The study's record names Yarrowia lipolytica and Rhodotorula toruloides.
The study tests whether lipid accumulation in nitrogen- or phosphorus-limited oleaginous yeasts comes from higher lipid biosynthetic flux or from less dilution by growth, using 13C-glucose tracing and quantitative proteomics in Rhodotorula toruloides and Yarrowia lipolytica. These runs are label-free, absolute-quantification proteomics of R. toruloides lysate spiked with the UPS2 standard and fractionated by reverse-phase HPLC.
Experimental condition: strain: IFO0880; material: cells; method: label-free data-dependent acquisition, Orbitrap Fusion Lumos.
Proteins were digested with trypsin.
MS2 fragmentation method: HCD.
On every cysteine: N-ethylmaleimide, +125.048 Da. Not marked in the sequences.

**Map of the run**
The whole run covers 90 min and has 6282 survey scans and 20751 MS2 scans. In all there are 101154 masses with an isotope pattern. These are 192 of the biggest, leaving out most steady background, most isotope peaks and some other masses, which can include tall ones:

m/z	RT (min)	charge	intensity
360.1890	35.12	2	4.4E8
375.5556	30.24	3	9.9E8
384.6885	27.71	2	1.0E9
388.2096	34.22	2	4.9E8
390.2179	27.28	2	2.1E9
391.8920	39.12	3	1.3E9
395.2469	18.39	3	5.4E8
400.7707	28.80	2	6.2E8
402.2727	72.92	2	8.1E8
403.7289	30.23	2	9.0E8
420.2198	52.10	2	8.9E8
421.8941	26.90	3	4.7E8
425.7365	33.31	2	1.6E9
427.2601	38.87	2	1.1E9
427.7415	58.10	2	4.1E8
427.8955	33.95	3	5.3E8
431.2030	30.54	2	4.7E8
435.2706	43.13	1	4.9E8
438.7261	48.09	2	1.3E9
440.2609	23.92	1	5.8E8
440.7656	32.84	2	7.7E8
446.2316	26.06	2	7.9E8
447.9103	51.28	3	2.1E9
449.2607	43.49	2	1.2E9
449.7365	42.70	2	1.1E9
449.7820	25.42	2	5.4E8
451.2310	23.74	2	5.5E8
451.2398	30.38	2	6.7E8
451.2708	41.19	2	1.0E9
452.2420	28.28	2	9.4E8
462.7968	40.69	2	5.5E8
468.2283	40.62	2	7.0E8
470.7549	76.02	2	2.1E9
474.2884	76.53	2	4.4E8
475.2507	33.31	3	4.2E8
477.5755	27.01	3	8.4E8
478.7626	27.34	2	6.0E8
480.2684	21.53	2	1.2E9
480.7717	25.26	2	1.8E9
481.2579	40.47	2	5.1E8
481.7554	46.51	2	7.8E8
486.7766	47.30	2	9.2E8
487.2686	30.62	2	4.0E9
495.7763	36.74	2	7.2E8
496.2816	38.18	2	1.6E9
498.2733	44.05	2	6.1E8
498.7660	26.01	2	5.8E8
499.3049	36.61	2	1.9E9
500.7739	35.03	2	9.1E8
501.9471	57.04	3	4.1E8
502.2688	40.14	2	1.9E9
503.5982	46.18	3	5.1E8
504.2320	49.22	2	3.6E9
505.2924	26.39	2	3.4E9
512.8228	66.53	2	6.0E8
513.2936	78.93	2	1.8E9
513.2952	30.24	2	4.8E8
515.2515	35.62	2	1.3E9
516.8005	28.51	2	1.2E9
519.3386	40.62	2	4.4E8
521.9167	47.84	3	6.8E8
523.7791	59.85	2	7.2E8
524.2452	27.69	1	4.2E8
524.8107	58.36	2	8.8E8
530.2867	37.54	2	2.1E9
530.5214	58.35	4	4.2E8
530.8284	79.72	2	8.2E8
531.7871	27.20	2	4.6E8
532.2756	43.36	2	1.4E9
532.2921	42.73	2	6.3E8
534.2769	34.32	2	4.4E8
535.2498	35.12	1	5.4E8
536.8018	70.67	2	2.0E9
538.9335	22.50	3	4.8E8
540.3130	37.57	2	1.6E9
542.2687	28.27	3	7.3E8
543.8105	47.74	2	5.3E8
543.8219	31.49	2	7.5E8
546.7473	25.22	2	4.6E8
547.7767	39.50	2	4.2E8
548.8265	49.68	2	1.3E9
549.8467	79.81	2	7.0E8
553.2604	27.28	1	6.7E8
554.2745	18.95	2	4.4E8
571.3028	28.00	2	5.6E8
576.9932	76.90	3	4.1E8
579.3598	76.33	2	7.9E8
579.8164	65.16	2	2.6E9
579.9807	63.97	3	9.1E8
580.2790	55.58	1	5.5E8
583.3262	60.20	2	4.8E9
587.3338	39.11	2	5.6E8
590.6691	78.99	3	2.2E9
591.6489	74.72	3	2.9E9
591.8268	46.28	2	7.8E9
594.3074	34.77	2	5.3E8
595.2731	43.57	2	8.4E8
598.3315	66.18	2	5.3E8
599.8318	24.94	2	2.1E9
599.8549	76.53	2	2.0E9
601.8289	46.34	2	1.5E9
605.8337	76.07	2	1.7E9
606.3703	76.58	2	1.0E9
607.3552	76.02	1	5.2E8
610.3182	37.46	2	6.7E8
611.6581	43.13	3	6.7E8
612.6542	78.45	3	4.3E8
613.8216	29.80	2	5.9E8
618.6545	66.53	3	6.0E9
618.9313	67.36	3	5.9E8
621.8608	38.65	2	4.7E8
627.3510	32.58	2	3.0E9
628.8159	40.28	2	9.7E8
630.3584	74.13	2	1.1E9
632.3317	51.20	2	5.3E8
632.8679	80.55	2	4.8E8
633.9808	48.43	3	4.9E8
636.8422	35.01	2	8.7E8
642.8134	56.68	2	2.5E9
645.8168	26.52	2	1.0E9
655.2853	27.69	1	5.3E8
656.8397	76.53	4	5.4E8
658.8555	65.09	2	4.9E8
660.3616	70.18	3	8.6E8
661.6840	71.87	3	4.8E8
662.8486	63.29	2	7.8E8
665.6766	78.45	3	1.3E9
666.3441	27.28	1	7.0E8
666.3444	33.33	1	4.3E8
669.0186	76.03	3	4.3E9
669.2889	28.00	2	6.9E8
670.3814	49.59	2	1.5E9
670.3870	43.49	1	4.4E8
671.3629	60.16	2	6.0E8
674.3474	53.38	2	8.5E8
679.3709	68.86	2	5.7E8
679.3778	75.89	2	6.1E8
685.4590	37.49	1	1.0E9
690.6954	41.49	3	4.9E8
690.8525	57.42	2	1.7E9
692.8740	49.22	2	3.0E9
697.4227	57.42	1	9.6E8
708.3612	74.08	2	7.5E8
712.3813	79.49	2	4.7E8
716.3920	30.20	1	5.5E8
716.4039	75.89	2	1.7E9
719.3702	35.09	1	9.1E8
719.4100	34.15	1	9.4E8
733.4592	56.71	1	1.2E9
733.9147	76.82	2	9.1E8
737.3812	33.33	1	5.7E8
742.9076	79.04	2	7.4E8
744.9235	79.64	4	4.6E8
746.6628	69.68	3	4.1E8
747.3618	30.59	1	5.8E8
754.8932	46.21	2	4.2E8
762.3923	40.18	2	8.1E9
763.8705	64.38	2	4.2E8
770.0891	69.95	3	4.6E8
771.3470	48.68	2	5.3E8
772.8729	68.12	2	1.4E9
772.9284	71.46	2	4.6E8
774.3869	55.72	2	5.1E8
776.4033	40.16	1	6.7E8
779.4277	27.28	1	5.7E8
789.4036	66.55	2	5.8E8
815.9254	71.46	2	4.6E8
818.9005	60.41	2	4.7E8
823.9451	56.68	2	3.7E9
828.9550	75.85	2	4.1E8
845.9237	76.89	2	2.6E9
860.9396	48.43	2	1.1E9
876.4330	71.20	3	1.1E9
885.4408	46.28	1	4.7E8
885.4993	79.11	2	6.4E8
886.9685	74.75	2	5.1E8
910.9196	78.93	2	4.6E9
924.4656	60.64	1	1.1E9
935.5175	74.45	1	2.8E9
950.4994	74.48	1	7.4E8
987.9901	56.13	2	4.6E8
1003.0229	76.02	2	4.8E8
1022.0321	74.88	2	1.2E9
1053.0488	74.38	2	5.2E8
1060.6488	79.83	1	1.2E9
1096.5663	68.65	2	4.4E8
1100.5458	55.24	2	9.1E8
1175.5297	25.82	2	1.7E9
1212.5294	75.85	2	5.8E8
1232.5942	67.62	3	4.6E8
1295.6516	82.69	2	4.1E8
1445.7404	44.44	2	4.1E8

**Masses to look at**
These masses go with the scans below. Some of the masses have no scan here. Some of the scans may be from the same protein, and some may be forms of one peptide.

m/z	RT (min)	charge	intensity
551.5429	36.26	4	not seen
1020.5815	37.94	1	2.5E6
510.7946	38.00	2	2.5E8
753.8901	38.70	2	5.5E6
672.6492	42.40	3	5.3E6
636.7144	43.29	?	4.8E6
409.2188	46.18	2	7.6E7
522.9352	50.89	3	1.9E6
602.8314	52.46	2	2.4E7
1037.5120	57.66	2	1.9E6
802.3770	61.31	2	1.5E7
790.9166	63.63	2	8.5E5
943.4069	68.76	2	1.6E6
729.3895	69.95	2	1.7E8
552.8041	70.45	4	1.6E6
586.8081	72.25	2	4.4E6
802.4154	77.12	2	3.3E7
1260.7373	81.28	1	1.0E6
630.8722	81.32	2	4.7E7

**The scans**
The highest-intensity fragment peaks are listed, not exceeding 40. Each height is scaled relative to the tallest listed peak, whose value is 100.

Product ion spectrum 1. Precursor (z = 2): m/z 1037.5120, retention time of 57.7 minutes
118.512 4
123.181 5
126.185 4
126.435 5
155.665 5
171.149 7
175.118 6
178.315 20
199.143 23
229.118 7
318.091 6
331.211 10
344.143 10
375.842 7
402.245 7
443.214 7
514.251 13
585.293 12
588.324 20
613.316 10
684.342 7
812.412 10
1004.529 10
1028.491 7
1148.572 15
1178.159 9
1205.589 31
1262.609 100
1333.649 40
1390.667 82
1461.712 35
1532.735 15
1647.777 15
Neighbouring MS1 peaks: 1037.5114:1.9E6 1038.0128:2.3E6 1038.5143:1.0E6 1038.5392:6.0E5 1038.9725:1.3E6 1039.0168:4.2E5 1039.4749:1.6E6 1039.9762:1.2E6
Rank 1: VVVEDAAGAGGGSSTEVWAGVR [0.99]
Peak annotations: y1 +R 175.118, y3 +GV 331.211, y4 +A 402.245, y5 +W 588.324, y9 1004.529, y11 +GS 1148.572, y12 +G 1205.589, y13 +G 1262.609, y14 +A 1333.649, y15 +G 1390.667, y16 +A 1461.712, y17 +A 1532.735, y18 +D 1647.777, b2 +VV 199.143, b6 613.316, b9 +AGA 812.412, a2 171.149, parent-H2O 2+ 1028.491, VE internal 229.118, VED internal 344.143, VVED internal 443.214

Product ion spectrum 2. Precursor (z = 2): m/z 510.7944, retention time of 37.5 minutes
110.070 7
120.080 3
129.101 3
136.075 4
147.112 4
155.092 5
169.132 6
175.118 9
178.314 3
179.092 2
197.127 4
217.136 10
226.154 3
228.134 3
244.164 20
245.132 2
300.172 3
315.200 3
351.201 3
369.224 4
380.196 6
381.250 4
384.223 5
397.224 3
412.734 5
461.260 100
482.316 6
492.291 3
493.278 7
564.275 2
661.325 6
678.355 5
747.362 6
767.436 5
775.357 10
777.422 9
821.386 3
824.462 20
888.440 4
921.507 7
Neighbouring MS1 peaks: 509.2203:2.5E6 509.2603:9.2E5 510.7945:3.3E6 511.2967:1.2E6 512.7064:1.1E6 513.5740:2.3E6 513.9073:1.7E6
Rank 1: VPGPQNLAPK [0.99]
Peak annotations: y1 +K 147.112, y2 +P 244.164, y3 +A 315.200, y7 767.436, y7 2+ 384.223, y8 +G 824.462, y8 2+ 412.734, y9 +P 921.507, y9 2+ 461.260, b2 +VP 197.127, b4 +GP 351.201, b8 777.422, y1-H2O 129.101, a2 169.132, a3 226.154, NL internal 228.134

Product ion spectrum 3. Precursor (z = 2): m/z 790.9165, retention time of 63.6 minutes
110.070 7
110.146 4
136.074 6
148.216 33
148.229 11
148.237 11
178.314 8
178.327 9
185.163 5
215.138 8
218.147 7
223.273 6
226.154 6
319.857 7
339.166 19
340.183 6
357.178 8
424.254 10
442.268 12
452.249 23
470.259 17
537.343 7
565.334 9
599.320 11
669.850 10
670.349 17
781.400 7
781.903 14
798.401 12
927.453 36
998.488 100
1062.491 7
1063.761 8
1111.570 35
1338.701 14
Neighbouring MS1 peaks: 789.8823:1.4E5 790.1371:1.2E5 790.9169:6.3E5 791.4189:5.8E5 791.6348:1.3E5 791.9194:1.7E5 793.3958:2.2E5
Rank 1: none found

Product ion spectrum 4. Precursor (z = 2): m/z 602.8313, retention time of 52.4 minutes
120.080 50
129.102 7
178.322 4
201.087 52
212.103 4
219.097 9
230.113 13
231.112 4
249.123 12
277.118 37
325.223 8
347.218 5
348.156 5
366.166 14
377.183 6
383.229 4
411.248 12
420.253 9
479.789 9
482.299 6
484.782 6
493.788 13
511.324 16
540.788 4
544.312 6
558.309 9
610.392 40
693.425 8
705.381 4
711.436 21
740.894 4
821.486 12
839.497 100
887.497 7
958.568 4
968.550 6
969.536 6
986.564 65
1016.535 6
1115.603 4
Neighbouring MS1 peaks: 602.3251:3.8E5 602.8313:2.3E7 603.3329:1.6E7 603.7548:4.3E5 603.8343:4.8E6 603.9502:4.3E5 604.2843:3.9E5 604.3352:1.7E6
Rank 1: KPVSVVTQFEA [0.99]
Peak annotations: y2 +EA 219.097, y3 +F 366.166, b3 +KPV 325.223, b5 +SV 511.324, b6 +V 610.392, b7 +T 711.436, b8 +Q 839.497, b8 2+ 420.253, b9 +F 986.564, b9 2+ 493.788, b10 +E 1115.603, b10 2+ 558.309, y2-H2O 201.087, y3-H2O 348.156, b7-H2O 693.425, b7-H2O 2+ 347.218, b8-H2O 821.486, b8-H2O 2+ 411.248, b9-H2O 968.550, b9-NH3 969.536, b9-H2O 2+ 484.782, a9 958.568, TQ-H2O internal 212.103, TQ internal 230.113, FE-CO internal 249.123, FE internal 277.118, TQF internal 377.183, PVSV internal 383.229, PVSVV internal 482.299, Imm-F 120.080

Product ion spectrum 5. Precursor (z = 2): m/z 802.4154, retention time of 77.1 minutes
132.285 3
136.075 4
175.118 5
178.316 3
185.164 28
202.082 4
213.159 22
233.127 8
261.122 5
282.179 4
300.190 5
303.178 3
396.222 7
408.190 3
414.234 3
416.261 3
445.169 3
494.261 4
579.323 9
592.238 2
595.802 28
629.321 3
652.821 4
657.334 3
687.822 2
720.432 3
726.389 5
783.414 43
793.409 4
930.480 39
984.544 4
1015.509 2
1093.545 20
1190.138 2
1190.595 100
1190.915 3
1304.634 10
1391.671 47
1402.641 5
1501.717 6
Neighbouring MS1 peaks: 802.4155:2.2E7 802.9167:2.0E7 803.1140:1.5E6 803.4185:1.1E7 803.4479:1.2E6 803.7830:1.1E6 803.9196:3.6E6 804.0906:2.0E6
Rank 1: IVSNPYFGFYLQR [0.99]
Peak annotations: y1 +R 175.118, y2 +Q 303.178, y3 +L 416.261, y4 +Y 579.323, y5 +F 726.389, y6 +G 783.414, y7 +F 930.480, y8 +Y 1093.545, y9 +P 1190.595, y9 2+ 595.802, y10 +N 1304.634, y10 2+ 652.821, y11 +S 1391.671, b2 +IV 213.159, b3 +S 300.190, b4 +N 414.234, y11-NH3 2+ 687.822, b3-H2O 282.179, b4-H2O 396.222, b5-NH3 494.261, a2 185.164, parent-H2O 2+ 793.409, SN internal 202.082, PY-CO internal 233.127, PY internal 261.122, PYF internal 408.190, Imm-Y 136.075

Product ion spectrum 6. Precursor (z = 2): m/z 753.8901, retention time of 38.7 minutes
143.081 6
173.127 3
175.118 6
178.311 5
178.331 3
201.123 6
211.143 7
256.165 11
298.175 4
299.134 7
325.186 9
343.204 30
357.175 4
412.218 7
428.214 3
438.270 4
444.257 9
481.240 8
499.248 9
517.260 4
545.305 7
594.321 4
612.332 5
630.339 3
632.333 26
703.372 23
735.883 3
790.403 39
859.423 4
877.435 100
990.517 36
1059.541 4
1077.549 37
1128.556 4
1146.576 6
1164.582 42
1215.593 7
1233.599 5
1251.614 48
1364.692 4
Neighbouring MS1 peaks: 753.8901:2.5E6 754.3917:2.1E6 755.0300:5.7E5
Rank 1: AALSSSLSSASTTPAR [0.99]
Peak annotations: y1 +R 175.118, y4 +TPA 444.257, y5 +T 545.305, y6 +S 632.333, y7 +A 703.372, y8 +S 790.403, y9 +S 877.435, y10 +L 990.517, y11 +S 1077.549, y13 +SS 1251.614, y14 +L 1364.692, b2 +AA 143.081, b3 +L 256.165, b6 +SSS 517.260, b7 +L 630.339, b13 1164.582, y9-H2O 859.423, y11-H2O 1059.541, y13-H2O 1233.599, b4-H2O 325.186, b5-H2O 412.218, b6-H2O 499.248, b7-H2O 612.332, LS-CO internal 173.127, LS internal 201.123

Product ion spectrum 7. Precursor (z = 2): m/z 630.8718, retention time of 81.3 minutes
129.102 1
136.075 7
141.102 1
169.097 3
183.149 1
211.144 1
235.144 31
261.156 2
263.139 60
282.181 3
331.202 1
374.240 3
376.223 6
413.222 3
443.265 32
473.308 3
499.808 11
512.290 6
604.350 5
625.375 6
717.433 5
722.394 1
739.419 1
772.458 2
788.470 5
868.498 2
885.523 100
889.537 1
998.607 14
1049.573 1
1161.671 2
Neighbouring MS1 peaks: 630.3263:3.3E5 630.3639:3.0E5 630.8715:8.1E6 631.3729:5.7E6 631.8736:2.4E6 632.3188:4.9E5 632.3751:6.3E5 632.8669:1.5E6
Rank 1: VYIPAIMVLNK [0.99]
Peak annotations: y2 +NK 261.156, y3 +L 374.240, y4 +V 473.308, y5 +M 604.350, y6 +I 717.433, y7 +A 788.470, y8 +P 885.523, y8 2+ 443.265, y9 +I 998.607, y9 2+ 499.808, y10 +Y 1161.671, b2 +VY 263.139, b3 +I 376.223, y1-H2O 129.102, y8-NH3 868.498, a2 235.144, PA-CO internal 141.102, PA internal 169.097, IP-CO internal 183.149, IP internal 211.144, IPA internal 282.181, PAIM internal 413.222, PAIMV internal 512.290, PAIMVL internal 625.375, Imm-Y 136.075

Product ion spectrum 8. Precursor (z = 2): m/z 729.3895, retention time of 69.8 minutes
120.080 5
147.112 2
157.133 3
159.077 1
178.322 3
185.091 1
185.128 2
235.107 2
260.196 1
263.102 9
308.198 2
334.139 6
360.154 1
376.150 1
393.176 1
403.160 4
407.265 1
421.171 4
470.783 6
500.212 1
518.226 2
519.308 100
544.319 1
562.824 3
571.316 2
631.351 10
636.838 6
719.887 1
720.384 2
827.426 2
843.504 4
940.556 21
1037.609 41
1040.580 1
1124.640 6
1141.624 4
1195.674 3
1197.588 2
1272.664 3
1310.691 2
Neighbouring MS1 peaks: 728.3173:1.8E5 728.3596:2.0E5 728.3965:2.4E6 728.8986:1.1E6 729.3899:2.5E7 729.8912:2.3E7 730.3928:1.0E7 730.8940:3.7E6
Rank 1: FDASPPLVSALNAR [0.99]
Peak annotations: y5 544.319, y6 +S 631.351, y8 +LV 843.504, y9 +P 940.556, y9 2+ 470.783, y10 +P 1037.609, y10 2+ 519.308, y11 +S 1124.640, y11 2+ 562.824, y12 +A 1195.674, b2 +FD 263.102, b3 +A 334.139, b4 +S 421.171, b5 +P 518.226, b8 +PLV 827.426, b4-H2O 403.160, b5-H2O 500.212, a2 235.107, a4 393.176, parent-H2O 2+ 720.384, AL-CO internal 157.133, AS internal 159.077, SP internal 185.091, AL internal 185.128, PPL internal 308.198, PPLV internal 407.265, Imm-F 120.080

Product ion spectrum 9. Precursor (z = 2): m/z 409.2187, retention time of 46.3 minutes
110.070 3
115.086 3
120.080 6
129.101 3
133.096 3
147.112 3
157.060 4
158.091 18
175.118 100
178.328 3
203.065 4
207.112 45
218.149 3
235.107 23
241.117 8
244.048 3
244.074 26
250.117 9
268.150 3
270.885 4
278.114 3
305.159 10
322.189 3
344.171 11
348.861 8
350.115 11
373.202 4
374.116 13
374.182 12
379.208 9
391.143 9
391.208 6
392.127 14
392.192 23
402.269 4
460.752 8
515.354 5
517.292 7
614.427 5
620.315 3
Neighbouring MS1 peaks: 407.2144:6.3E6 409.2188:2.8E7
Rank 1: unknown

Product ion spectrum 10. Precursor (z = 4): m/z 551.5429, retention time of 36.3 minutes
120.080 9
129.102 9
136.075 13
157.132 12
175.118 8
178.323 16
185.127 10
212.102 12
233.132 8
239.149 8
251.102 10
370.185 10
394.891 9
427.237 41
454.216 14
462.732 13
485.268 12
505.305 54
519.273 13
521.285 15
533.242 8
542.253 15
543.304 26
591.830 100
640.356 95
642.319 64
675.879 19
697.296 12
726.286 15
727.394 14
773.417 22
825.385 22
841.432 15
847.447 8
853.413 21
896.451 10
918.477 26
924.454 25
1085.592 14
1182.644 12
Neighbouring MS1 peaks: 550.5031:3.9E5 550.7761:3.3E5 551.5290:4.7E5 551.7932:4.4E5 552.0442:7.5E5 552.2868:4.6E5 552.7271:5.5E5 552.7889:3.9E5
Rank 1: VRPSSDPNAPPPSKPPTMSLK [0.90]
Peak annotations: y7 773.417, y10 +PSK 1085.592, y10 2+ 543.304, y11 +P 1182.644, y11 2+ 591.830, y11 3+ 394.891, y12 2+ +P 640.356, y12 3+ 427.237, y13 2+ +A 675.879, y15 3+ +PN 521.285, b6 642.319, b7 2+ +P 370.185, b8 +N 853.413, b9 +A 924.454, b9 2+ 462.732, y1-H2O 129.102, b2-NH3 239.149, b2-NH3 2+ 120.080, b9-NH3 2+ 454.216, a9 896.451, PN internal 212.102

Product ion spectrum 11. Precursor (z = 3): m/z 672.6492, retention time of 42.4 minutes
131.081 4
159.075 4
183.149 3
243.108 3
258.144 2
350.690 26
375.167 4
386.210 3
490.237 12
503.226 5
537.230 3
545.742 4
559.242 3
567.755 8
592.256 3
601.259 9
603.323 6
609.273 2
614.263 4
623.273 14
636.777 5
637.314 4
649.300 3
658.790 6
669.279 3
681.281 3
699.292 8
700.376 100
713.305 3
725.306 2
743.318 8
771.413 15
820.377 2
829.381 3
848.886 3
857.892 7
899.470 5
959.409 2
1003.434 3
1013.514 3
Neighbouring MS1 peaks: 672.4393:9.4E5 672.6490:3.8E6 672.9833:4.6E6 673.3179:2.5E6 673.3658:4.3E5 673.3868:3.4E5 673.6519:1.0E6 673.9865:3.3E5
Rank 1: unidentified

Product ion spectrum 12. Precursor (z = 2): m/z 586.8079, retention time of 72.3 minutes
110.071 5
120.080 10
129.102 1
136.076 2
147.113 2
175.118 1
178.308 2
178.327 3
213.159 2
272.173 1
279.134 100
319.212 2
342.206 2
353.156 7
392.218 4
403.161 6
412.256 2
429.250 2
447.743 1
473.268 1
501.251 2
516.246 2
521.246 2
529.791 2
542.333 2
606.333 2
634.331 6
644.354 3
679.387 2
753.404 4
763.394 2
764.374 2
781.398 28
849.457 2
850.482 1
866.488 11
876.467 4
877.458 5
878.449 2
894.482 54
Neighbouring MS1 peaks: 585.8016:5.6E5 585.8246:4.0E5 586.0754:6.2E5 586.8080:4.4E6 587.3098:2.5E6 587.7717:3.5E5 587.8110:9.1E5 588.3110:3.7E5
Rank 1: no confident match

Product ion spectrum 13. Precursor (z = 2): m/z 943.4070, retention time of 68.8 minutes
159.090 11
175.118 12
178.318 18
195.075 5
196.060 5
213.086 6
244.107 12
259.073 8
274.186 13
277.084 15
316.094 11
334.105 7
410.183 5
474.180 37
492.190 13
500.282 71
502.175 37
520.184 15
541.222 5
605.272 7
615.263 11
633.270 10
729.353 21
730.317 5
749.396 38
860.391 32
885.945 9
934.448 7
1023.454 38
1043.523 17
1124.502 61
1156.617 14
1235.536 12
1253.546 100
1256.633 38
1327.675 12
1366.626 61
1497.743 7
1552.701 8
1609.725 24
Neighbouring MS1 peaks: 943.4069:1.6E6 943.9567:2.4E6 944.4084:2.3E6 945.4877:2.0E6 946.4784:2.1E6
Rank 1: EM[Oxidation]GWIETYMNDPEVR [0.99]
Peak annotations: y1 +R 175.118, y2 +V 274.186, y4 +PE 500.282, y6 +ND 729.353, y7 +M 860.391, y8 +Y 1023.454, y9 +T 1124.502, y10 +E 1253.546, y11 +I 1366.626, y12 +W 1552.701, y13 +G 1609.725, b2 +EM[Oxidation] 277.084, b3 +G 334.105, b4 +W 520.184, b5 +I 633.270, y10-H2O 1235.536, b2-CH4SO 213.086, b2-H2O 259.073, b3-H2O 316.094, b4-H2O 502.175, b5-H2O 615.263, a4 492.190, a5 605.272, GW internal 244.107, Imm-W 159.090

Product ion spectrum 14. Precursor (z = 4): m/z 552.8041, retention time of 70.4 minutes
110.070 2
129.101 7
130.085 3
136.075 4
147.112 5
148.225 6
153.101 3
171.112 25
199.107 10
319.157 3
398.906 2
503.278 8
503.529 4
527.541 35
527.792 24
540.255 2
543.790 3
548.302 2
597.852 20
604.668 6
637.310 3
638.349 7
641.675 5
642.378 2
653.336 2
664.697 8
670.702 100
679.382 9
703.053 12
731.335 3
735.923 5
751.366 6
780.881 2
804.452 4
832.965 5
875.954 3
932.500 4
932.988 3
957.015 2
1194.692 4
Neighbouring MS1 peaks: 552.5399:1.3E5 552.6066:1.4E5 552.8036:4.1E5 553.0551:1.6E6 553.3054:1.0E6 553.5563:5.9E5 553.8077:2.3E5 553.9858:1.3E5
Rank 1: TPPTFGHLYPWIRPPSTLK [0.99]
Peak annotations: y1 +K 147.112, y6 642.378, y10 1194.692, y10 2+ 597.852, y10 3+ 398.906, y11 2+ +Y 679.382, y12 2+ +L 735.923, y13 2+ +H 804.452, y14 2+ +G 832.965, y15 3+ +F 604.668, y16 2+ +T 957.015, y16 3+ 638.349, y17 3+ +P 670.702, y17 4+ 503.278, y18 3+ +P 703.053, y18 4+ 527.541, b2 +TP 199.107, y1-H2O 129.101, y1-NH3 130.085, a2 171.112, parent-H2O 4+ 548.302, PTFGH internal 540.255, PPTFGH internal 637.310, PTFGHL internal 653.336, Imm-H 110.070, Imm-Y 136.075, y17 4+ M+1 503.529, y18 4+ M+1 527.792

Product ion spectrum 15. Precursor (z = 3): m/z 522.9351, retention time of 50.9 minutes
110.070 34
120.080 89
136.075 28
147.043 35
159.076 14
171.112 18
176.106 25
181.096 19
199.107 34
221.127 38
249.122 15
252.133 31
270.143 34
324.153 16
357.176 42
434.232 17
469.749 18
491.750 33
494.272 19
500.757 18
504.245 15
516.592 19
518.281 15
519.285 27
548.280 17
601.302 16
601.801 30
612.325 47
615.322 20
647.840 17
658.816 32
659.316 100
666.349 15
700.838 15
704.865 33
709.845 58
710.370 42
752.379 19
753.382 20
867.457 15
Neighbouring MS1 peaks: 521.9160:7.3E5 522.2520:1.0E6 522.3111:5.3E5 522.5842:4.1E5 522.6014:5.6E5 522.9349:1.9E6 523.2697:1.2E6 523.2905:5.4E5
Rank 1: GTNAWVAHQVAWAR [0.90]
Peak annotations: y7 867.457, y7 2+ 434.232, y8 2+ +A 469.749, y9 2+ +V 519.285, y10 2+ +W 612.325, y11 2+ +A 647.840, y12 2+ +N 704.865, b2 +GT 159.076, Imm-H 110.070

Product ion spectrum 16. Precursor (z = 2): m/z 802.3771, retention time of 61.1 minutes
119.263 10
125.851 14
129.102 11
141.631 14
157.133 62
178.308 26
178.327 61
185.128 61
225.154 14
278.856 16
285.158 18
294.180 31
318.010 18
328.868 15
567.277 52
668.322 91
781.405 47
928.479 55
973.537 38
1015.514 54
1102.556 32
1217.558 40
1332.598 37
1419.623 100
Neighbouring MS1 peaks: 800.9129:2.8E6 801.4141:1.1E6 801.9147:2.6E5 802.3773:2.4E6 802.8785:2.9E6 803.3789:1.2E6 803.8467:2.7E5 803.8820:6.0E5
Rank 1: LASDDSSFITGTDFK [0.99]
Peak annotations: y2 +FK 294.180, y5 +GTD 567.277, y6 +T 668.322, y7 +I 781.405, y8 +F 928.479, y9 +S 1015.514, y10 +S 1102.556, y11 +D 1217.558, y12 +D 1332.598, y13 +S 1419.623, b2 +LA 185.128, y1-H2O 129.102, a2 157.133

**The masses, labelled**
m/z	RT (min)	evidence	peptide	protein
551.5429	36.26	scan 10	VRPSSDPNAPPPSKPPTMSLK	Eukaryotic peptide chain release factor GTP-binding subunit (A0A2T0A2M1)
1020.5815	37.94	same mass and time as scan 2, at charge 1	VPGPQNLAPK	BY PROTMAP: gi|342320976|gb|EGU12914.1| Short-chain dehydrogenase [Rhodotorula glutinis ATCC 204091] (A0A0K3CB59)
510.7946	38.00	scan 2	VPGPQNLAPK	BY PROTMAP: gi|342320976|gb|EGU12914.1| Short-chain dehydrogenase [Rhodotorula glutinis ATCC 204091] (A0A0K3CB59)
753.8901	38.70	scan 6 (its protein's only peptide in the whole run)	AALSSSLSSASTTPAR	CBF1-interacting co-repressor CIR N-terminal domain-containing protein (A0A0K3CLS5) (rests on one peptide)
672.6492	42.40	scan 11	unknown	-
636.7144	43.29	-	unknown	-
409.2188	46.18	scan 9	unknown	-
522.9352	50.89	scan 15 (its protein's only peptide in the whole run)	GTNAWVAHQVAWAR	Uncharacterized protein (A0A0K3CJR8) (rests on one peptide)
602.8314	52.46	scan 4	KPVSVVTQFEA	Eukaryotic peptide chain release factor GTP-binding subunit (A0A2T0A2M1)
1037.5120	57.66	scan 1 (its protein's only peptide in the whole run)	VVVEDAAGAGGGSSTEVWAGVR	Ribosomal RNA-processing protein 42 (A0A0K3CLZ1) (rests on one peptide)
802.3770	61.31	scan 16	LASDDSSFITGTDFK	BY PROTMAP: gi|342320976|gb|EGU12914.1| Short-chain dehydrogenase [Rhodotorula glutinis ATCC 204091] (A0A0K3CB59)
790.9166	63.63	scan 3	unknown	-
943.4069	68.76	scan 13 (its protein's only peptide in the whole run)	EM[Oxidation]GWIETYMNDPEVR	Carboxypeptidase (A0A2T0A546) (rests on one peptide)
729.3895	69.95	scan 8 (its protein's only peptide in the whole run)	FDASPPLVSALNAR	BY PROTMAP: gi|472587467|gb|EMS24963.1| 37S ribosomal protein mrp17 [Rhodosporidium toruloides NP11] gi|647398516|emb|CDR42532.1| RHTO0S07e00584g1_1 [Rhodosporidium toruloides] (A0A0K3CS46) (rests on one peptide)
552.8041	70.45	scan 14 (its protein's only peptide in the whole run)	TPPTFGHLYPWIRPPSTLK	Endonuclease/exonuclease/phosphatase (A0A2T0A4H1) (rests on one peptide)
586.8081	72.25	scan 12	unknown	-
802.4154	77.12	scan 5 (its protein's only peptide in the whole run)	IVSNPYFGFYLQR	RHTO0S06e07052g1_1 (A0A061AW16) (rests on one peptide)
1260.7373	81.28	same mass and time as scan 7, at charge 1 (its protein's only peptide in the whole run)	VYIPAIMVLNK	Cytoplasm protein (A0A2S9ZVS0) (rests on one peptide)
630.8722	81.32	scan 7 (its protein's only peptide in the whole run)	VYIPAIMVLNK	Cytoplasm protein (A0A2S9ZVS0) (rests on one peptide)

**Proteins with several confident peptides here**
- Scans 2 and 16: 2 peptides of BY PROTMAP: gi|342320976|gb|EGU12914.1| Short-chain dehydrogenase [Rhodotorula glutinis ATCC 204091] (FGENESH: predicted gene_5.395, A0A0K3CB59). These scans cover residues 239-253 and 271-280 of its 281 residues.
- Scans 4 and 10: 2 peptides of Eukaryotic peptide chain release factor GTP-binding subunit (AAT19DRAFT_9598, A0A2T0A2M1). These scans cover residues 129-149 and 596-606 of its 724 residues.